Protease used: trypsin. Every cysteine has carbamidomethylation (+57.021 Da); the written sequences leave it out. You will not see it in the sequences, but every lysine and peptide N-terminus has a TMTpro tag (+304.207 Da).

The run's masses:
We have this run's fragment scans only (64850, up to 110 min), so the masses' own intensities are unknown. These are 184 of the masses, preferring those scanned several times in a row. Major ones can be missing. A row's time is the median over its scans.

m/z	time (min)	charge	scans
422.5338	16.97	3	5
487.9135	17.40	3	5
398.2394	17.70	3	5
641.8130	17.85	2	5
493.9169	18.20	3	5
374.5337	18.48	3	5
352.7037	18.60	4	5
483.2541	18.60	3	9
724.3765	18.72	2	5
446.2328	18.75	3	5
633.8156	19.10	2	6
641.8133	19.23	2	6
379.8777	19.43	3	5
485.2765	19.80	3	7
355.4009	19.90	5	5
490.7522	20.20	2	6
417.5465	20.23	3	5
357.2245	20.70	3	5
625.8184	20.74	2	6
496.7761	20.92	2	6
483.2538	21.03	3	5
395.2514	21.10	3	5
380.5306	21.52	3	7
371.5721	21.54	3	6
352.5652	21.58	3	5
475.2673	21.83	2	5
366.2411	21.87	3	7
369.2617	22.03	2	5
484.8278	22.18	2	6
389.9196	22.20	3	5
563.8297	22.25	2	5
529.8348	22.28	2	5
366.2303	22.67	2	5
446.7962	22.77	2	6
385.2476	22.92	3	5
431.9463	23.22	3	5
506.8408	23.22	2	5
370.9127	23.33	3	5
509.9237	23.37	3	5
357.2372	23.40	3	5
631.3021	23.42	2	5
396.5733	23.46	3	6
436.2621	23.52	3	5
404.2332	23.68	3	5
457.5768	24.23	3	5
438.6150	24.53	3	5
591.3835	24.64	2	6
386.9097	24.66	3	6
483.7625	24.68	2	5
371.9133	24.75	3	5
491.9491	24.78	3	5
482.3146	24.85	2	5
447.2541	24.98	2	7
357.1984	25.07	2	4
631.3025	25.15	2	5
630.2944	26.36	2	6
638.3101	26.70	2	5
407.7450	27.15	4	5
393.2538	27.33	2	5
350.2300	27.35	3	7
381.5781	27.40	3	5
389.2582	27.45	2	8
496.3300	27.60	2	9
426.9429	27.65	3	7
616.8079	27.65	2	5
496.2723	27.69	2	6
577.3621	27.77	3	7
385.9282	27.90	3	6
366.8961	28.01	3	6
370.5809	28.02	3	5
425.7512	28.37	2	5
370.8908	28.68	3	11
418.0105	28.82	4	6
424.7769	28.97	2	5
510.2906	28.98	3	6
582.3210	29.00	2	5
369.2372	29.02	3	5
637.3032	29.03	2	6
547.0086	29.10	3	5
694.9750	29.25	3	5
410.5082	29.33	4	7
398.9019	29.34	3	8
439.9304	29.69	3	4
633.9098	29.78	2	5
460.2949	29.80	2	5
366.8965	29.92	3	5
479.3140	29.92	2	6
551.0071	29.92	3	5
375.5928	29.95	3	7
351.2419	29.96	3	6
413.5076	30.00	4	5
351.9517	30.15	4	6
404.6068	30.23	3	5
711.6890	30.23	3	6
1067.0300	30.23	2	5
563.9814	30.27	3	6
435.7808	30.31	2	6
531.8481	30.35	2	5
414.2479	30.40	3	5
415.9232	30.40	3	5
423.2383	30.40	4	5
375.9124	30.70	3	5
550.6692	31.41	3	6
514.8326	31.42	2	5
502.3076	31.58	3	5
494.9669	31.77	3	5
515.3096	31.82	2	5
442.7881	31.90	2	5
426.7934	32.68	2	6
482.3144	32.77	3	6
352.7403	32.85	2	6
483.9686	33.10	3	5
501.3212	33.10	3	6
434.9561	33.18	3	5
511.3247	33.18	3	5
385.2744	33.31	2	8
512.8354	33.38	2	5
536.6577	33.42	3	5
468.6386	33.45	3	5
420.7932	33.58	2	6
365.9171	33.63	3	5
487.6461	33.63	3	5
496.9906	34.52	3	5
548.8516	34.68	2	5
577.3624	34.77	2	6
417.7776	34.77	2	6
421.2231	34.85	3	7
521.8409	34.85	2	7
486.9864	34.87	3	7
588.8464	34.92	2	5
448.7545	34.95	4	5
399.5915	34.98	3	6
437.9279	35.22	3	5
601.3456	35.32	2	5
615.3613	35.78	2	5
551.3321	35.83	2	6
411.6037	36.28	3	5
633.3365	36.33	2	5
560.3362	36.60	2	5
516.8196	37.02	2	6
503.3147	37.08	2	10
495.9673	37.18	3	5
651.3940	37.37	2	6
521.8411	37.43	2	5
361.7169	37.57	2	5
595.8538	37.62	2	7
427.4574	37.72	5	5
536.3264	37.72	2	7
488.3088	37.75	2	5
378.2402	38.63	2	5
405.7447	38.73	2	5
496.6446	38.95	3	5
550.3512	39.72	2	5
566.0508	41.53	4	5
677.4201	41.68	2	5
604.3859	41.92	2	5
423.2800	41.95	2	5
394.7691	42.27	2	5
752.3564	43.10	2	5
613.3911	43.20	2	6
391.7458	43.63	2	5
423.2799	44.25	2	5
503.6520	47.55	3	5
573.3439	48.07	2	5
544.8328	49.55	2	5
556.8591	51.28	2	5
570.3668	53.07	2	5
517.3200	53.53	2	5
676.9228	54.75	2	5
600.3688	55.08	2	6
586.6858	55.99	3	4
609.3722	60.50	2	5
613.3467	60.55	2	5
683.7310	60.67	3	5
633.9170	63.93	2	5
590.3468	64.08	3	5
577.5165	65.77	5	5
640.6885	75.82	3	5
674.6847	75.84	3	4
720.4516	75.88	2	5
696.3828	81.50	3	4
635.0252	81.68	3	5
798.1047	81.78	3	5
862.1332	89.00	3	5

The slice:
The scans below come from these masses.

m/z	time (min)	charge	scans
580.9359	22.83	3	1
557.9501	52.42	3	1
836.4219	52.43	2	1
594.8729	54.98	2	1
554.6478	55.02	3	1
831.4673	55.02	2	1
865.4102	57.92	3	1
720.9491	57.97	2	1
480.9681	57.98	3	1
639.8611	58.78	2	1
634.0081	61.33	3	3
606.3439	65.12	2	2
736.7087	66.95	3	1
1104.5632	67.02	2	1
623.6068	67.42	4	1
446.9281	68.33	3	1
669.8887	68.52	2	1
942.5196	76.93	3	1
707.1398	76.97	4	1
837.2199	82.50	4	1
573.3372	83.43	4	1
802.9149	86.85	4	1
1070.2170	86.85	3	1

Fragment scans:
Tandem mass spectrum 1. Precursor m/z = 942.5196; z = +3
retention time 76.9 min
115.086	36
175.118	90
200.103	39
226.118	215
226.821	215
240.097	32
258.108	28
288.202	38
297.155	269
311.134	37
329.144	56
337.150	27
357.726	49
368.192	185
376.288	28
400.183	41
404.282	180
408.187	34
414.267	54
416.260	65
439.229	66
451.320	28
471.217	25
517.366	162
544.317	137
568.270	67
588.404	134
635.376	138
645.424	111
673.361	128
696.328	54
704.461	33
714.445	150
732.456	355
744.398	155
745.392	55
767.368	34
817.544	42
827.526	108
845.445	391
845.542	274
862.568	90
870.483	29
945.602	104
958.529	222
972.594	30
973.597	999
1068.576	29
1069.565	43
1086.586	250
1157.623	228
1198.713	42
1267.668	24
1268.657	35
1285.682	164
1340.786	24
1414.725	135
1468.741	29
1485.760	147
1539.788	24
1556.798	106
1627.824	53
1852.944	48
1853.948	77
Fragment annotation: {"y1 +R": 175.118, "y2 +I": 288.202, "y3 +Q": 416.260, "y4 +Q": 544.317, "y5 +E": 673.361, "y6 +A": 744.398, "y7 +T": 845.445, "y8 +I": 958.529, "y9 +Q": 1086.586, "y10 +A": 1157.623, "y11 +Q": 1285.682, "y12 +E": 1414.725, "y13 +A": 1485.760, "y14 +A": 1556.798, "y15 +A": 1627.824, "y17 +PQ": 1852.944, "b1 +V": 404.282, "b2 +L": 517.366, "b3 +A": 588.404, "b4 +G": 645.424, "b5 +S": 732.456, "b6 +L": 845.542, "b7 +Q": 973.597, "b9 +PQ": 1198.713, "b11 +AA": 1340.786, "y9-H2O": 1068.576, "y9-NH3": 1069.565, "y11-H2O": 1267.668, "y11-NH3": 1268.657, "y13-NH3": 1468.741, "b5-H2O": 714.445, "b6-H2O": 827.526, "a1": 376.288, "a5": 704.461, "a6": 817.544, "a7": 945.602, "internal-QA": 200.103, "internal-QP": 226.118, "internal-EQ-H2O": 240.097, "internal-EQ": 258.108, "internal-PQA": 297.155, "internal-AEQ-H2O": 311.134, "internal-AEQ": 329.144, "internal-PQAA": 368.192, "internal-AAEQ": 400.183, "internal-PQAAA": 439.229, "internal-PQAAAE": 568.270, "y17 iso1": 1853.948}
Top candidate: VLAGSLQPQAAAEQAQITAEQQIR
Estimated confidence: firm, 99%

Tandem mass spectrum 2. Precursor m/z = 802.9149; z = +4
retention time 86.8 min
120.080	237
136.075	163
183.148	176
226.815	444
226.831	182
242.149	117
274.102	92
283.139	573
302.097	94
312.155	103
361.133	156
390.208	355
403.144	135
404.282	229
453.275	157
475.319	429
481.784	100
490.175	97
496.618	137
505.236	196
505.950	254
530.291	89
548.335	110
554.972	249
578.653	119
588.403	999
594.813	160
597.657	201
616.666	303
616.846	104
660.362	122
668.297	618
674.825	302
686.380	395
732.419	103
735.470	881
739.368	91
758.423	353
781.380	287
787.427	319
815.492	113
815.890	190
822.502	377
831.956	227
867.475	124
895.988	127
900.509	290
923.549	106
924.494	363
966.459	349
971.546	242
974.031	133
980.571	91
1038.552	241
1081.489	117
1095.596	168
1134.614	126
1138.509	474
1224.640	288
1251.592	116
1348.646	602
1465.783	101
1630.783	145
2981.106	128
Fragment annotation: {"y3 +TNR": 390.208, "y4 +D": 505.236, "y5 +Y": 668.297, "y6 +I": 781.380, "y8 +GQ": 966.459, "y9 +D": 1081.489, "y10 +G": 1138.509, "y11 +L": 1251.592, "y12 +P": 1348.646, "y12(2+)": 674.825, "y15 +PGQ": 1630.783, "y15(2+)": 815.890, "b1 +V": 404.282, "b2 +A": 475.319, "b3 +L": 588.403, "b4 +F": 735.470, "b5 +S": 822.502, "b6 +T": 923.549, "b7 +G": 980.571, "b8 +D": 1095.596, "b9 +E": 1224.640, "b11 +LQ": 1465.783, "internal-LQ": 242.149, "internal-TGD": 274.102, "internal-PGQ": 283.139, "internal-GDE": 302.097, "internal-STGD": 361.133, "internal-TGDE": 403.144, "Imm-F": 120.080, "Imm-Y": 136.075}
Top candidate: VALFSTGDELQLPGQPLGDGQIYDTNR
Estimated confidence: firm, 99%

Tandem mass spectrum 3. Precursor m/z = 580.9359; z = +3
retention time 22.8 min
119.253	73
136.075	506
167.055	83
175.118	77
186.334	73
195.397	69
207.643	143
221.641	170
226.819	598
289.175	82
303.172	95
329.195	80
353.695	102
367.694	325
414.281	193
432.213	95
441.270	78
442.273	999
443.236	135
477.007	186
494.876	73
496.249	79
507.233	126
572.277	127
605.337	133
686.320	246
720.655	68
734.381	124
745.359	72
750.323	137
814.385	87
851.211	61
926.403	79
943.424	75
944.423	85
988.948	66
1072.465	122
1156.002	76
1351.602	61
Fragment annotation: {"y1 +R": 175.118, "y4 +NAM[Oxidation]": 507.233, "y6 +NE": 750.323, "b1 +H": 442.273, "b1(2+)": 221.641, "b2 +Y": 605.337, "b2(2+)": 303.172, "b3 +E": 734.381, "b3(2+)": 367.694, "b4(2+) +E": 432.213, "b5(2+) +Q": 496.249, "y3-CH4SO": 329.195, "y4-CH4SO": 443.236, "y5-CH4SO": 572.277, "y6-CH4SO": 686.320, "y7-CH4SO": 814.385, "y8-CH4SO": 943.424, "y9-CH4SO": 1072.465, "a1": 414.281, "Imm-Y": 136.075, "y8-CH4SO iso1": 944.423}
Top candidate: HYEEQNENAM[Oxidation]R
Estimated confidence: firm, 99%

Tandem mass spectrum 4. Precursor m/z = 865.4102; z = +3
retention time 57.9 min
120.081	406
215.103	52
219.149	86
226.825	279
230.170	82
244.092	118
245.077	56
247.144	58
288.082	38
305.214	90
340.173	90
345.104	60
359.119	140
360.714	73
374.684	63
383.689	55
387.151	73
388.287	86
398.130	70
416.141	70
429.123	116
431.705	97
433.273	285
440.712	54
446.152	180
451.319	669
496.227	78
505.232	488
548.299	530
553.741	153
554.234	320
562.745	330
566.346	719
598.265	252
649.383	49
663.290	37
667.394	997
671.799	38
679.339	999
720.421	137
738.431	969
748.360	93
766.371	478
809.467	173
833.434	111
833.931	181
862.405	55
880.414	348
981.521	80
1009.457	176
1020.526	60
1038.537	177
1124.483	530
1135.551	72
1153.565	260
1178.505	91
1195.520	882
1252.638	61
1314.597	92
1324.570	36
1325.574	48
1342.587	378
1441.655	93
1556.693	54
Fragment annotation: {"y1 +K": 451.319, "y2 +D": 566.346, "y3 +T": 667.394, "y4 +A": 738.431, "y5 +A": 809.467, "y7 +DG": 981.521, "y8 +G": 1038.537, "y9 +D": 1153.565, "y10 +V": 1252.638, "b1 +Q": 433.273, "b2 +D": 548.299, "b3 +M": 679.339, "b4 +S": 766.371, "b5 +N": 880.414, "b6 +E": 1009.457, "b7 +D": 1124.483, "b8 +A": 1195.520, "b9 +F": 1342.587, "b10 +V": 1441.655, "b11 +D": 1556.693, "y3-H2O": 649.383, "y4-H2O": 720.421, "y4-H2O(2+)": 360.714, "y8-H2O": 1020.526, "y9-H2O": 1135.551, "b4-H2O": 748.360, "b5-H2O": 862.405, "b8-NH3": 1178.505, "b9-H2O": 1324.570, "b9-NH3": 1325.574, "a9": 1314.597, "internal-VD": 215.103, "internal-FV-CO": 219.149, "internal-NE": 244.092, "internal-ED": 245.077, "internal-FV": 247.144, "internal-DGD": 288.082, "internal-DGDG": 345.104, "internal-NED": 359.119, "internal-VDGD": 387.151, "internal-SNED": 446.152, "Imm-F": 120.081, "cleaved tag": 305.214}
Top candidate: QDMSNEDAFVDGDGAATDK
Estimated confidence: firm, 99%

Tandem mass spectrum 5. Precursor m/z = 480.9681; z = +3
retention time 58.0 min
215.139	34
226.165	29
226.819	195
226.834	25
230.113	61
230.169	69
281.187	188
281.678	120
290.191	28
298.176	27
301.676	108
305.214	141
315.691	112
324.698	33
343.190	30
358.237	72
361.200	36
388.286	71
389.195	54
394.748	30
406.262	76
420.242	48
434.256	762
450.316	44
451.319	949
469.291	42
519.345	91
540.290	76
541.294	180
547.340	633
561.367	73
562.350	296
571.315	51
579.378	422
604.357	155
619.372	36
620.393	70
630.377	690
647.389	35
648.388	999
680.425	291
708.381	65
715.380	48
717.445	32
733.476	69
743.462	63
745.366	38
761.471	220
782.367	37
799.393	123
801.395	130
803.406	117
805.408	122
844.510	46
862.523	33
Fragment annotation: {"y1 +K": 451.319, "y1(2+)": 226.165, "y2 +Q": 579.378, "y2(2+)": 290.191, "y3 +T": 680.425, "b1 +E": 434.256, "b2 +I": 547.340, "b3 +T": 648.388, "b4 +L": 761.471, "b5 +T": 862.523, "y2-H2O": 561.367, "y2-NH3": 562.350, "y2-NH3(2+)": 281.678, "b3-H2O": 630.377, "b4-H2O": 743.462, "b5-H2O": 844.510, "a1": 406.262, "a2": 519.345, "a3": 620.393, "a4": 733.476, "internal-IT": 215.139, "internal-TQ": 230.113, "cleaved tag": 305.214}
Top candidate: EITLTQK
Estimated confidence: firm, 99%

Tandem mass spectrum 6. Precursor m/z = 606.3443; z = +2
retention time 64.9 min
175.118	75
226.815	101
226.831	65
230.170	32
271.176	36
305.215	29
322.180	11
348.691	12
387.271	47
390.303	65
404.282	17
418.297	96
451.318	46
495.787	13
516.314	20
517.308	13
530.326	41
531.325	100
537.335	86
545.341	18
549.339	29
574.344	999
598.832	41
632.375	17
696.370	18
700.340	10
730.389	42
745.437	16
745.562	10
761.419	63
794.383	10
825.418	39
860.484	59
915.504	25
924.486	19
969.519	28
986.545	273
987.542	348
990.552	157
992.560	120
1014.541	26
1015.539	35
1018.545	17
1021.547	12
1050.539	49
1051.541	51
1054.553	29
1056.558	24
Fragment annotation: {"y1 +R": 175.118, "y3 +VI": 387.271, "y4 +E": 516.314, "y6 +MM[Oxidation]": 794.383, "b1 +I": 418.297, "b2 +M": 549.339, "b3 +M[Oxidation]": 696.370, "b4 +E": 825.418, "b5 +V": 924.486, "y2-NH3": 271.176, "y6-CH4SO": 730.389, "b2-H2O": 531.325, "b3-CH4SO": 632.375, "b4-CH4SO": 761.419, "b5-CH4SO": 860.484, "a1": 390.303, "precursor-CH4SO(2+)": 574.344, "cleaved tag": 305.215}
Top candidate: IMM[Oxidation]EVIR
Estimated confidence: firm, 98%

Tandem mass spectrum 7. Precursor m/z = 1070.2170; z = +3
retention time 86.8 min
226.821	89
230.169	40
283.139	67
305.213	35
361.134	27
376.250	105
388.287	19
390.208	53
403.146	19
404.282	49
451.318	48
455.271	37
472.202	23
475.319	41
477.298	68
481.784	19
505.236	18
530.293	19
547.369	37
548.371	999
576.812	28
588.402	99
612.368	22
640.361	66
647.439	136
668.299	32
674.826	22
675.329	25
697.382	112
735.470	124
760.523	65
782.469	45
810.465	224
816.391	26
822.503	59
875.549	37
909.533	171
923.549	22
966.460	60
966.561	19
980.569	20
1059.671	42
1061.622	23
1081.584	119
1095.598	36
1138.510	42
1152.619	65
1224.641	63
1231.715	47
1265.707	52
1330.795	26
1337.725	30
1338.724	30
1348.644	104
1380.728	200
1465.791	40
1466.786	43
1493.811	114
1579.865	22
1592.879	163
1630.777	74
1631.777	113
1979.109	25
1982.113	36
Same neutral mass as scan 2, in a different charge state and at about the same time. Shared peaks include that scan's y3, y4, y5, y8, y10, y12, y12(2+) and y15.
Fragment annotation: {"y3 +TNR": 390.208, "y4 +D": 505.236, "y5 +Y": 668.299, "y8 +GQI": 966.460, "y10 +GD": 1138.510, "y12 +PL": 1348.644, "y12(2+)": 674.826, "y15 +PGQ": 1630.777, "b1 +V": 404.282, "b2 +A": 475.319, "b3 +L": 588.402, "b4 +F": 735.470, "b5 +S": 822.503, "b6 +T": 923.549, "b7 +G": 980.569, "b8 +D": 1095.598, "b9 +E": 1224.641, "b10 +L": 1337.725, "b11 +Q": 1465.791, "internal-PGQ": 283.139, "internal-STGD": 361.134, "internal-TGDE": 403.146, "cleaved tag": 305.213, "y12(2+) iso1": 675.329, "b10 iso1": 1338.724, "b11 iso1": 1466.786, "y15 iso1": 1631.777}
Top candidate: VALFSTGDELQLPGQPLGDGQIYDTNR
Estimated confidence: firm, 99%
Probable co-eluting peptide: ATYGIVGDALDIVPK (2+, m/z 1070.63): y1 451.318, b2 477.298, y2 548.371, b3 640.361, y3 647.439, b4 697.382, y4 760.523, b5 810.465, y5 875.549, b6 909.533, b7 966.561, y7 1059.671, b8 1081.584, b9 1152.619, y9 1231.715, b10 1265.707, y10 1330.795, b11 1380.728, b12 1493.811, b13 1592.879

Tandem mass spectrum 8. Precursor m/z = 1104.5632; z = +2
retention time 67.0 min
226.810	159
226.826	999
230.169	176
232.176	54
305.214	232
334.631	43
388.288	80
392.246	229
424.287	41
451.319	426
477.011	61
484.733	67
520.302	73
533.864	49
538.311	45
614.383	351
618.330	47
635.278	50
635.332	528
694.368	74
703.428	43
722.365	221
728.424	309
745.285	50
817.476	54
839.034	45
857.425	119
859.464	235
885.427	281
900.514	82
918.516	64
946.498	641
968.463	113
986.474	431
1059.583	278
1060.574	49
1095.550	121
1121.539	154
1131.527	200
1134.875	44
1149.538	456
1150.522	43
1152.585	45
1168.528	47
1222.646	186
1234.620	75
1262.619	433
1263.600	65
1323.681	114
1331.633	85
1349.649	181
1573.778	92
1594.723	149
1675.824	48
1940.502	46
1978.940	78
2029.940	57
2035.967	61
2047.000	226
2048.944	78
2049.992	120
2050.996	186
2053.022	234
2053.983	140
Fragment annotation: {"y1 +K": 451.319, "y2 +Y": 614.383, "y3 +N": 728.424, "y4 +M": 859.464, "y5 +S": 946.498, "y6 +I": 1059.583, "y7 +Y": 1222.646, "y8 +T": 1323.681, "y10 +SY": 1573.778, "b1 +S": 392.246, "b2 +Q": 520.302, "b3 +D": 635.332, "b4 +S": 722.365, "b5 +Y": 885.427, "b6 +T": 986.474, "b7 +Y": 1149.538, "b8 +I": 1262.619, "b9 +S": 1349.649, "b11 +MN": 1594.723, "b6-H2O": 968.463, "b7-H2O": 1131.527, "b9-H2O": 1331.633, "a4": 694.368, "a7": 1121.539, "a8": 1234.620, "precursor-H2O(2+)": 1095.550, "cleaved tag": 305.214}
Top candidate: SQDSYTYISMNYK
Estimated confidence: firm, 99%

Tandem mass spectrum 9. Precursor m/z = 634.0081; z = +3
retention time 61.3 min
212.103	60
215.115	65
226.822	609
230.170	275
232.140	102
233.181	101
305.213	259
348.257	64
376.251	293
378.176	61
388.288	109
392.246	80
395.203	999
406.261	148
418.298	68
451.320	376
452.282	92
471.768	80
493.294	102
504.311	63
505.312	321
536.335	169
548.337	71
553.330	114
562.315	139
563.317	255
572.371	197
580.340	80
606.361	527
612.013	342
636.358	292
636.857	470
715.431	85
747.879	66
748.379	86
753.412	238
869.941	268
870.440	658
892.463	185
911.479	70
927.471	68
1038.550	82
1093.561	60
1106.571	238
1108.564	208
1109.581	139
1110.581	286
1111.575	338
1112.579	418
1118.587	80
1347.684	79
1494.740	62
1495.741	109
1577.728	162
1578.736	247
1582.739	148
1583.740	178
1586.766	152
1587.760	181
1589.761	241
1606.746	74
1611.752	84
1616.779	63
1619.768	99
Fragment annotation: {"y2 +GR": 232.140, "y3 +Y": 395.203, "y5(2+) +KD": 471.768, "y8 +FEE": 1347.684, "y9 +F": 1494.740, "y9(2+)": 747.879, "b1 +T": 406.261, "b2 +F": 553.330, "b7(2+)": 753.412, "y2-NH3": 215.115, "y3-NH3": 378.176, "cleaved tag": 305.213, "y9(2+) iso1": 748.379, "y9 iso1": 1495.741}
Top candidate: TFFEEKDYGR
Estimated confidence: firm, 99%

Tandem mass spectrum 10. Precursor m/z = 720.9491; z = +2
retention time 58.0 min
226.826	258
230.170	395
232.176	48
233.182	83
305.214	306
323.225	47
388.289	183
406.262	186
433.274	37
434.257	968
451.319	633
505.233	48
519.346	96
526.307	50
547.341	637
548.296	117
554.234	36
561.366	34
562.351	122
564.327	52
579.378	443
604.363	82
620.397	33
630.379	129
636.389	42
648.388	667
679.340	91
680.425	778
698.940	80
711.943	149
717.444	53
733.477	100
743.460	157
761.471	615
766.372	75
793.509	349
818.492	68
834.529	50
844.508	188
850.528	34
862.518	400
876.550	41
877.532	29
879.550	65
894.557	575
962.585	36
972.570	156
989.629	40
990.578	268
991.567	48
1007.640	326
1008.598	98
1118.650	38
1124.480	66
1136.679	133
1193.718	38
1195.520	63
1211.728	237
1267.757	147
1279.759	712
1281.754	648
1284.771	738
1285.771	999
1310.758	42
Same neutral mass as scan 5, in a different charge state and at about the same time. The peaks in common include that scan's b1, b2, b3, b4, b5, y1, y2 and y3.
Fragment annotation: {"y1 +K": 451.319, "y2 +Q": 579.378, "y3 +T": 680.425, "y4 +L": 793.509, "y5 +T": 894.557, "y6 +I": 1007.640, "b1 +E": 434.257, "b2 +I": 547.341, "b3 +T": 648.388, "b4 +L": 761.471, "b5 +T": 862.518, "b6 +Q": 990.578, "y2-H2O": 561.366, "y2-NH3": 562.351, "y5-H2O": 876.550, "y5-NH3": 877.532, "y6-H2O": 989.629, "b3-H2O": 630.379, "b4-H2O": 743.460, "b5-H2O": 844.508, "b6-H2O": 972.570, "a1": 406.262, "a2": 519.346, "a3": 620.397, "a4": 733.477, "a5": 834.529, "a6": 962.585, "precursor-H2O(2+)": 711.943, "cleaved tag": 305.214}
Top candidate: EITLTQK
Estimated confidence: firm, 99%

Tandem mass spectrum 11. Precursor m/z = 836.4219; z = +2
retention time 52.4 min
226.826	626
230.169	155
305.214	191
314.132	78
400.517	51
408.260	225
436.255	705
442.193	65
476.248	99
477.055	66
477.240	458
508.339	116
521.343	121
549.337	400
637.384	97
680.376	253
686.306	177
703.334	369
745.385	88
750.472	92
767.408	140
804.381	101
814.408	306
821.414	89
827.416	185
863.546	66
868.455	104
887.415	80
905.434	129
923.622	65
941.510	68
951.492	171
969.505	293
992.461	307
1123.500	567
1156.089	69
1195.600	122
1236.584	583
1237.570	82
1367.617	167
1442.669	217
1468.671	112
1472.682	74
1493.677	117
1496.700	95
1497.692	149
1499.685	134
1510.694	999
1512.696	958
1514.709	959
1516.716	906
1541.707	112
Fragment annotation: {"y4": 477.240, "y6 +PE": 703.334, "y7 +T": 804.381, "y8 +T": 905.434, "y9 +S": 992.461, "y10 +M": 1123.500, "y11 +I": 1236.584, "b1 +M": 436.255, "b2 +I": 549.337, "b3 +M": 680.376, "b4 +S": 767.408, "b5 +T": 868.455, "b6 +T": 969.505, "b8 +PE": 1195.600, "y6-NH3": 686.306, "y8-H2O": 887.415, "b6-H2O": 951.492, "a1": 408.260, "a2": 521.343, "a6": 941.510, "precursor-H2O(2+)": 827.416, "internal-PES": 314.132, "internal-PESQ": 442.193, "cleaved tag": 305.214}
Top candidate: MIMSTTPESQSR
Estimated confidence: firm, 99%

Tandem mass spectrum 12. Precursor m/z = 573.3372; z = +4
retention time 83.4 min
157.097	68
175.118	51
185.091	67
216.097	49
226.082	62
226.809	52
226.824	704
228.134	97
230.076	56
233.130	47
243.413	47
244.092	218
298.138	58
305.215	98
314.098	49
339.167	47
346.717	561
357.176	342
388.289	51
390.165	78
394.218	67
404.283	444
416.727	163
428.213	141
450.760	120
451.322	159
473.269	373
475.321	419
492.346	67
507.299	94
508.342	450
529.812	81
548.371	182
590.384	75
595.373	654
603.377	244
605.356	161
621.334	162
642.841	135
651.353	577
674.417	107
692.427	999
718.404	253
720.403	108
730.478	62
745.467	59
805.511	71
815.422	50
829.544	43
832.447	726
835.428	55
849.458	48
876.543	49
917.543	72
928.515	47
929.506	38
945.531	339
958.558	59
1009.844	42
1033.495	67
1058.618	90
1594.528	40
Fragment annotation: {"y1 +K": 451.322, "y2 +G": 508.342, "y3 +S": 595.373, "y4 +P": 692.427, "y4(2+)": 346.717, "y5 +L": 805.511, "y6 +A": 876.543, "b1 +V": 404.283, "b2 +A": 475.321, "b3 +Q": 603.377, "b4 +D": 718.404, "b5 +N": 832.447, "b6 +I": 945.531, "b7 +I": 1058.618, "y4-H2O": 674.417, "b5-NH3": 815.422, "a6": 917.543, "internal-PS-CO": 157.097, "internal-PS": 185.091, "internal-QD-CO": 216.097, "internal-NI": 228.134, "internal-DN": 230.076, "internal-QD": 244.092, "internal-INE-H2O": 339.167, "internal-INE": 357.176, "internal-NELA": 428.213, "cleaved tag": 305.215}
Top candidate: VAQDNIINELALPSGK
Estimated confidence: firm, 99%

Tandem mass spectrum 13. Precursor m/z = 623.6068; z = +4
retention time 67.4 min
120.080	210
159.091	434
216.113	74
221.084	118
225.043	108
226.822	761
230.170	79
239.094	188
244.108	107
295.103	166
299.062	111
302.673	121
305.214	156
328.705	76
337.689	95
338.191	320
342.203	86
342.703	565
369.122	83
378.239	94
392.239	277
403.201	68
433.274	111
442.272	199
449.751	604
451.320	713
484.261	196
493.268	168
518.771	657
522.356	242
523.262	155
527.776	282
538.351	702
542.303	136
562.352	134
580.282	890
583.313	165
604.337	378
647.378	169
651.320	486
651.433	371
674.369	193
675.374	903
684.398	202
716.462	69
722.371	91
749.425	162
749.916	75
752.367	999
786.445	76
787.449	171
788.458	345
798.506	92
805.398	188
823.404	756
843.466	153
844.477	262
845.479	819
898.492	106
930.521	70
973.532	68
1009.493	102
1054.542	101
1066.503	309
Fragment annotation: nothing assigned
Top candidate: no peptide assigned

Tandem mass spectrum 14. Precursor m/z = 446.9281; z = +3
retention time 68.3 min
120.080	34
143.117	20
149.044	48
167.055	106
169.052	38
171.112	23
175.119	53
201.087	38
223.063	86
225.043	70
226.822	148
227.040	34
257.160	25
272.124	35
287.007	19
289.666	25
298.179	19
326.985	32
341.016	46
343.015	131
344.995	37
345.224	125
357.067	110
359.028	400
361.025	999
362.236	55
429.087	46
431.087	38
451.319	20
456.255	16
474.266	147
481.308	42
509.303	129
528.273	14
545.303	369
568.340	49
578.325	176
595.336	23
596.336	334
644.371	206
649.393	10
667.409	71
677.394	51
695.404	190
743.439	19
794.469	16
Fragment annotation: {"y1 +R": 175.119, "y3 +AV": 345.224, "y4 +E": 474.266, "y5 +A": 545.303, "y6 +V": 644.371, "y7 +V": 743.439, "b1 +G": 362.236, "b2 +F": 509.303, "b3 +S": 596.336, "b4 +V": 695.404, "b5 +V": 794.469, "y2-NH3": 257.160, "y4-H2O": 456.255, "y5-NH3": 528.273, "b3-H2O": 578.325, "b4-H2O": 677.394, "a2": 481.308, "a3": 568.340, "a4": 667.409, "internal-VA-CO": 143.117, "internal-VA": 171.112, "internal-AE": 201.087, "internal-AEA": 272.124, "Imm-F": 120.080}
Top candidate: GFSVVAEAVR
Estimated confidence: firm, 99%

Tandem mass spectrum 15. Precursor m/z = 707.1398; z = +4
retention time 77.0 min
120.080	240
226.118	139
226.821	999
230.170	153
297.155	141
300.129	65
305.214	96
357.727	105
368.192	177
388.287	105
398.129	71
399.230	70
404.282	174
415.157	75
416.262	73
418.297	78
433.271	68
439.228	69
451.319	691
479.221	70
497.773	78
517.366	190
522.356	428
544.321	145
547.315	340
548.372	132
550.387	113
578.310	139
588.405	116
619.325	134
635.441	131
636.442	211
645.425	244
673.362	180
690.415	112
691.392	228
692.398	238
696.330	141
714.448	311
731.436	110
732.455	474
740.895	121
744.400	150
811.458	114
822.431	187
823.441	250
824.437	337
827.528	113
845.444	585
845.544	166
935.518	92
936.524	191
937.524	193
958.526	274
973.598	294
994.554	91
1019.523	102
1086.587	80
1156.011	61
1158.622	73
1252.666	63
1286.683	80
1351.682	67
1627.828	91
The same neutral mass as scan 1, at another charge and at about the same time. The peaks in common include scan 1's y3, y4, y5, y6, y7, y8, y9 and y15.
Fragment annotation: {"y3 +QIR": 416.262, "y4 +Q": 544.321, "y5 +E": 673.362, "y6 +A": 744.400, "y7 +T": 845.444, "y8 +I": 958.526, "y9 +Q": 1086.587, "y15": 1627.828, "b1 +V": 404.282, "b2 +L": 517.366, "b3 +A": 588.405, "b4 +G": 645.425, "b5 +S": 732.455, "b6 +L": 845.544, "b7 +Q": 973.598, "y3-NH3": 399.230, "b5-H2O": 714.448, "b6-H2O": 827.528, "internal-PQA": 297.155, "internal-PQAA": 368.192, "internal-PQAAA": 439.228, "cleaved tag": 305.214}
Top candidate: VLAGSLQPQAAAEQAQITAEQQIR
Estimated confidence: firm, 99%
Probable co-eluting peptide: GTDIMLGGNADMLAK (3+, m/z 705.72): y1 451.319, y2 522.356, b3 578.310, y3 635.441, b4 691.392, b5 822.431, b6 935.518

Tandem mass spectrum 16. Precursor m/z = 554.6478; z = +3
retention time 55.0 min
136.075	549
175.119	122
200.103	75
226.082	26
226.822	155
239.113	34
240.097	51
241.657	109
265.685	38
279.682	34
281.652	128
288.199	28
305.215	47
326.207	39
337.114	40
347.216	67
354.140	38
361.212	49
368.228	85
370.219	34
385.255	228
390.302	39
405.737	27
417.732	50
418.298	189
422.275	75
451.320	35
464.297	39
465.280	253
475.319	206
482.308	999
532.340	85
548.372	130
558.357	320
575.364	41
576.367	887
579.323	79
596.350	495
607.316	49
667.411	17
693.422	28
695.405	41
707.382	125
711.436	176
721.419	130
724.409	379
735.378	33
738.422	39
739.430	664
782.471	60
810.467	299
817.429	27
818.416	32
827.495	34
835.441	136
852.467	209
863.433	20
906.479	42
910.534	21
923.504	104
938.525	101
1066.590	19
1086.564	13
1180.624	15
Fragment annotation: {"y1 +R": 175.119, "y2 +I": 288.199, "y3 +P": 385.255, "y4 +P": 482.308, "y4(2+)": 241.657, "y5 +N": 596.350, "y6 +Q": 724.409, "y7 +Q": 852.467, "y8 +A": 923.504, "y9 +Y": 1086.564, "b1 +L": 418.298, "b2 +G": 475.319, "b3 +T": 576.367, "b4 +Y": 739.430, "b5 +A": 810.467, "b6 +Q": 938.525, "b7 +Q": 1066.590, "b8 +N": 1180.624, "y3-NH3": 368.228, "y4-H2O": 464.297, "y4-NH3": 465.280, "y5-NH3": 579.323, "y6-NH3": 707.382, "y7-NH3": 835.441, "y8-NH3": 906.479, "b3-H2O": 558.357, "b4-H2O": 721.419, "a1": 390.302, "a3": 548.372, "a4": 711.436, "a5": 782.471, "a6": 910.534, "internal-AQ": 200.103, "Imm-Y": 136.075, "cleaved tag": 305.215}
Top candidate: LGTYAQQNPPIR
Estimated confidence: firm, 99%

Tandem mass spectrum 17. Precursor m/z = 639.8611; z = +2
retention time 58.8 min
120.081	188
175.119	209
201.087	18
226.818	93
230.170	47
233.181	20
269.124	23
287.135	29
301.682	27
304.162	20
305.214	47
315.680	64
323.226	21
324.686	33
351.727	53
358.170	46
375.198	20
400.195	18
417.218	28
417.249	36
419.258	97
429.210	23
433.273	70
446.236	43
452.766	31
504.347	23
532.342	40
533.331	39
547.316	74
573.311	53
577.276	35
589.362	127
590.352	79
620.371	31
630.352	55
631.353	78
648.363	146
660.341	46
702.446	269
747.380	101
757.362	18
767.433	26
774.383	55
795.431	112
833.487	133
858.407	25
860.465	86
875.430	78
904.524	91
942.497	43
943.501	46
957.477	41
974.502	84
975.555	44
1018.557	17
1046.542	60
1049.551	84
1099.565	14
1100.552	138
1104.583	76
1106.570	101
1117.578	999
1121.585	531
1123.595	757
Fragment annotation: {"y1 +R": 175.119, "y2 +E": 304.162, "y3 +A": 375.198, "y4 +A": 446.236, "y5 +M": 577.276, "y7 +GL": 747.380, "y8 +L": 860.465, "b1 +N": 419.258, "b2 +L": 532.342, "b3 +G": 589.362, "b4 +L": 702.446, "b5 +M": 833.487, "b6 +A": 904.524, "b7 +A": 975.555, "y2-NH3": 287.135, "y3-NH3": 358.170, "y4-NH3": 429.210, "a2": 504.347, "precursor-NH3(2+)": 631.353, "cleaved tag": 305.214}
Top candidate: NLGLMAAER
Estimated confidence: fair, 80%
Runners-up: NIGLMAAER (speculative, 15%)
Probable co-eluting peptide: QNTFFVTNSGVQNR (3+, m/z 639.34): y3 417.218, b2 547.316, y5 573.311, b3 648.363, y6 660.341, y7 774.383, b4 795.431, y8 875.430, b5 942.497, y9 974.502

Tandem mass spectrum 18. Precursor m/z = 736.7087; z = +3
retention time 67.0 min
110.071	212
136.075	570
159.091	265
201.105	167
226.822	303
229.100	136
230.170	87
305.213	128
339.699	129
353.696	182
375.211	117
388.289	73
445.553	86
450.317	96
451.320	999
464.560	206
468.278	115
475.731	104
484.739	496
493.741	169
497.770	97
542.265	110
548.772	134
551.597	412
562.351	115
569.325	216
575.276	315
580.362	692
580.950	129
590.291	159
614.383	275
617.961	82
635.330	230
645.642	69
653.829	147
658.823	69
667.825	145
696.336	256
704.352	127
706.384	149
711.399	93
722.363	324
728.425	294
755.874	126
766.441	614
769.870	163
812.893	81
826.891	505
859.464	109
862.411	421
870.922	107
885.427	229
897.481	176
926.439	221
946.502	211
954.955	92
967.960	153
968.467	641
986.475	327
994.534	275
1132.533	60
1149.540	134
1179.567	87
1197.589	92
The same neutral mass as scan 8, in a different charge state and at about the same time. The peaks in common include that scan's b5, b6, b7, y1, y2, y3, y4 and y5.
Fragment annotation: {"y1 +K": 451.320, "y2 +Y": 614.383, "y3 +N": 728.425, "y4 +M": 859.464, "y5 +S": 946.502, "b3 +SQD": 635.330, "b4 +S": 722.363, "b5 +Y": 885.427, "b6 +T": 986.475, "b7 +Y": 1149.540, "y3-NH3": 711.399, "b4-H2O": 704.352, "b6-H2O": 968.467, "Imm-Y": 136.075, "cleaved tag": 305.213}
Top candidate: SQDSYTYISMNYK
Estimated confidence: firm, 99%
Probable co-eluting peptide: YTHFDAGTHGFNAQTPMWEK (4+, m/z 737.37): b2 569.325, y2 580.362, b3 706.384, y3 766.441, y4 897.481, y5 994.534, b8 1197.589

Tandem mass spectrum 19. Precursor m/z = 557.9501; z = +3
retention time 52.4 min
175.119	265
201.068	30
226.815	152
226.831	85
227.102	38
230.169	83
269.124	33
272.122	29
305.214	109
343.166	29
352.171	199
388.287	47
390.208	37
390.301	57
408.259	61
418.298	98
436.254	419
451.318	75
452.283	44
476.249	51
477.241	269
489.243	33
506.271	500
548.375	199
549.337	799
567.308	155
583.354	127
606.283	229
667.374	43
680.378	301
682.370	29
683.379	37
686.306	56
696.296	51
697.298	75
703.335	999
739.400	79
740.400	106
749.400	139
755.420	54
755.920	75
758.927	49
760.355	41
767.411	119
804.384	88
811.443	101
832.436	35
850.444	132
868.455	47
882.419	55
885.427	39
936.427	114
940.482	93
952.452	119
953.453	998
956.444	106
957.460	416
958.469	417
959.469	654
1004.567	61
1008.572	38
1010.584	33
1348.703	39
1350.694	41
Same neutral mass as scan 11, in a different charge state and at about the same time. The peaks in common include scan 11's b1, b2, b3, b4, b5, y4, y6 and y7.
Fragment annotation: {"y1 +R": 175.119, "y3 +QS": 390.208, "y4 +S": 477.241, "y5 +E": 606.283, "y6 +P": 703.335, "y6(2+)": 352.171, "y7 +T": 804.384, "b1 +M": 436.254, "b2 +I": 549.337, "b3 +M": 680.378, "b4 +S": 767.411, "b5 +T": 868.455, "y6-NH3": 686.306, "y6-H2O(2+)": 343.166, "b4-H2O": 749.400, "b5-H2O": 850.444, "a1": 408.259, "internal-PE": 227.102, "cleaved tag": 305.214}
Top candidate: MIMSTTPESQSR
Estimated confidence: firm, 99%

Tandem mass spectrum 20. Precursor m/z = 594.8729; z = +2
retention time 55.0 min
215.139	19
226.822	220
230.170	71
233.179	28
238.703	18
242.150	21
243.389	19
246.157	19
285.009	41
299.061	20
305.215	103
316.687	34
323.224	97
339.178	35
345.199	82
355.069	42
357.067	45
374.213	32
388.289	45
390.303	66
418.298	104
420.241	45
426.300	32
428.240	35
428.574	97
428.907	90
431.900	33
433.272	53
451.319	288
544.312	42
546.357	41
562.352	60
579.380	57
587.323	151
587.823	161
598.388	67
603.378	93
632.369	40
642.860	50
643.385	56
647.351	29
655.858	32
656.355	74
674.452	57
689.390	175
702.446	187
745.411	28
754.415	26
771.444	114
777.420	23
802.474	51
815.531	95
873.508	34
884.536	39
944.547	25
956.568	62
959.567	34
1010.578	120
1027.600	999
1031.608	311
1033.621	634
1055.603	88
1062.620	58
Fragment annotation: {"y2 +AR": 246.157, "y3 +Q": 374.213, "y6 +GVI": 643.385, "y7 +Q": 771.444, "b1 +I": 418.298, "b2 +Q": 546.357, "b3 +G": 603.378, "b4 +V": 702.446, "b5 +I": 815.531, "y7-NH3": 754.415, "a1": 390.303, "a4": 674.452, "cleaved tag": 305.215}
Top candidate: IQGVIQAR
Estimated confidence: good, 90%
Probable co-eluting peptide: QAQGLAANQFK (3+, m/z 595.35): y1 451.319, y2 598.388, b3 632.369, b4 689.390, b5 802.474, b6 873.508, b7 944.547

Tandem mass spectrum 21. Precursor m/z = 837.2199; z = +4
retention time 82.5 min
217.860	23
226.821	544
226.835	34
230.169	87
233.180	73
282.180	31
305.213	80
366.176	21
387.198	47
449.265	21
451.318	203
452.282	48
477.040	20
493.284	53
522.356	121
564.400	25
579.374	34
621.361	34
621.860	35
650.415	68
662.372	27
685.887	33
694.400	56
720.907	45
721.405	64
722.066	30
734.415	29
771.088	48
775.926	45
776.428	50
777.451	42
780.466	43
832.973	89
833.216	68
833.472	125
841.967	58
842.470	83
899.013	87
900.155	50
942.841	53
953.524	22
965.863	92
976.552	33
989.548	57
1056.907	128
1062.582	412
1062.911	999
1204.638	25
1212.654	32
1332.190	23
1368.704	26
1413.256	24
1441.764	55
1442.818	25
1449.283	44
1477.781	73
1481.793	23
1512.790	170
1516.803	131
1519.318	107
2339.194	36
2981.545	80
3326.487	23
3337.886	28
Fragment annotation: {"y1 +K": 451.318, "y2 +A": 522.356, "y3 +Q": 650.415, "y10(2+)": 775.926, "y13(2+) +LEL": 953.524, "b1 +F": 452.282, "b6(2+)": 621.361, "b8(2+) +QA": 720.907, "b9(2+) +L": 777.451, "b10(2+) +E": 841.967, "b20(3+)": 965.863, "precursor-NH3(4+)": 832.973, "cleaved tag": 305.213, "b6(2+) iso1": 621.860, "b8(2+) iso1": 721.405, "y10(2+) iso1": 776.428, "b10(2+) iso1": 842.470}
Top candidate: FGGNEKQALELPRELFEEQAK
Estimated confidence: good, 90%

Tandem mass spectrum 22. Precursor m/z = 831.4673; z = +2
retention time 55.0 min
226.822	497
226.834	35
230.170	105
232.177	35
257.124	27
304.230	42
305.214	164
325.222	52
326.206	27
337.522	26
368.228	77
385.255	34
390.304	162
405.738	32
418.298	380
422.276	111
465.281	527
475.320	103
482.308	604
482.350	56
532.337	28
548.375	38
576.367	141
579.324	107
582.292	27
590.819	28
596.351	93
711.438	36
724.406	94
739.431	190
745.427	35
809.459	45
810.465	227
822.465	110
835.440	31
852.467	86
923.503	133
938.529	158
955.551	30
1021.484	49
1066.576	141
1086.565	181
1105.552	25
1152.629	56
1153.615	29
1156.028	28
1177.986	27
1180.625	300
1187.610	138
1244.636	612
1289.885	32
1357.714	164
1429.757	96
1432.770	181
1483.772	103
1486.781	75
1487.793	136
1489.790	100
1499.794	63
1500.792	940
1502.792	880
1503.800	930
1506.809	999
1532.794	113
Same neutral mass as scan 16, in a different charge state and at about the same time. Recurring here: that scan's b8, y3, y4, y5, y6, y7, y8 and y9.
Fragment annotation: {"y3 +PIR": 385.255, "y4 +P": 482.308, "y5 +N": 596.351, "y6 +Q": 724.406, "y7 +Q": 852.467, "y8 +A": 923.503, "y9 +Y": 1086.565, "y10 +T": 1187.610, "y11 +G": 1244.636, "b1 +L": 418.298, "b2 +G": 475.320, "b3 +T": 576.367, "b4 +Y": 739.431, "b5 +A": 810.465, "b6 +Q": 938.529, "b7 +Q": 1066.576, "b8 +N": 1180.625, "y3-NH3": 368.228, "y4-NH3": 465.281, "y5-NH3": 579.324, "y7-NH3": 835.440, "b10-NH3": 1357.714, "a1": 390.304, "a3": 548.375, "a4": 711.438, "a8": 1152.629, "precursor-H2O(2+)": 822.465, "internal-QQ": 257.124, "cleaved tag": 305.214}
Top candidate: LGTYAQQNPPIR
Estimated confidence: firm, 99%

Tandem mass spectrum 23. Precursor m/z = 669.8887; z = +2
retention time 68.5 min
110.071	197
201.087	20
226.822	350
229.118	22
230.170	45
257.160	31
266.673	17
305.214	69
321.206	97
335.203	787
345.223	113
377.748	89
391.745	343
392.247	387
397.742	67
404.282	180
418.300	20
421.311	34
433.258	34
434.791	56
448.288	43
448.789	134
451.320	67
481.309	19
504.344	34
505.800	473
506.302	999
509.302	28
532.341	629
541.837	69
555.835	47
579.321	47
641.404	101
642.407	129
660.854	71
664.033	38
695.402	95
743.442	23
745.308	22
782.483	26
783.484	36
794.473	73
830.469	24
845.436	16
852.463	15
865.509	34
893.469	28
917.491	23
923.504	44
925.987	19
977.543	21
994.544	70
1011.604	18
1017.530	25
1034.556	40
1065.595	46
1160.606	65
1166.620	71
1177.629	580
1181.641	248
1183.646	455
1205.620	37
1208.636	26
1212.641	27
Same neutral mass as scan 14, at another charge and at about the same time. Recurring here: scan 14's b2, b4, b5, y3 and y7.
Fragment annotation: {"y3 +AVR": 345.223, "y7": 743.442, "y8 +S": 830.469, "y9 +F": 977.543, "b2 +GF": 509.302, "b4 +SV": 695.402, "b5 +V": 794.473, "b6 +A": 865.509, "b7 +E": 994.544, "b8 +A": 1065.595, "y2-NH3": 257.160, "a2": 481.309, "cleaved tag": 305.214}
Top candidate: GFSVVAEAVR
Estimated confidence: good, 90%

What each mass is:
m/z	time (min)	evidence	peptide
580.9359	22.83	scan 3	HYEEQNENAM[Oxidation]R
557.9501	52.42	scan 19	MIMSTTPESQSR
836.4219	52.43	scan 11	MIMSTTPESQSR
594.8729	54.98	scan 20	IQGVIQAR
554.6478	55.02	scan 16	LGTYAQQNPPIR
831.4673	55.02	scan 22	LGTYAQQNPPIR
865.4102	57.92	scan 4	QDMSNEDAFVDGDGAATDK
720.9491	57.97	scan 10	EITLTQK
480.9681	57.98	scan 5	EITLTQK
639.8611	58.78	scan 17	NLGLMAAER (I or L uncertain)
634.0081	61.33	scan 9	TFFEEKDYGR
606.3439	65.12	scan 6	IMM[Oxidation]EVIR
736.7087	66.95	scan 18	SQDSYTYISMNYK
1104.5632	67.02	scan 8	SQDSYTYISMNYK
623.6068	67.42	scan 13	no label
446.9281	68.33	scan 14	GFSVVAEAVR
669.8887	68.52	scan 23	GFSVVAEAVR
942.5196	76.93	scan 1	VLAGSLQPQAAAEQAQITAEQQIR
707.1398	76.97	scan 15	VLAGSLQPQAAAEQAQITAEQQIR
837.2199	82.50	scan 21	FGGNEKQALELPRELFEEQAK
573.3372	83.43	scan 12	VAQDNIINELALPSGK
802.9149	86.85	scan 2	VALFSTGDELQLPGQPLGDGQIYDTNR
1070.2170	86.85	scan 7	VALFSTGDELQLPGQPLGDGQIYDTNR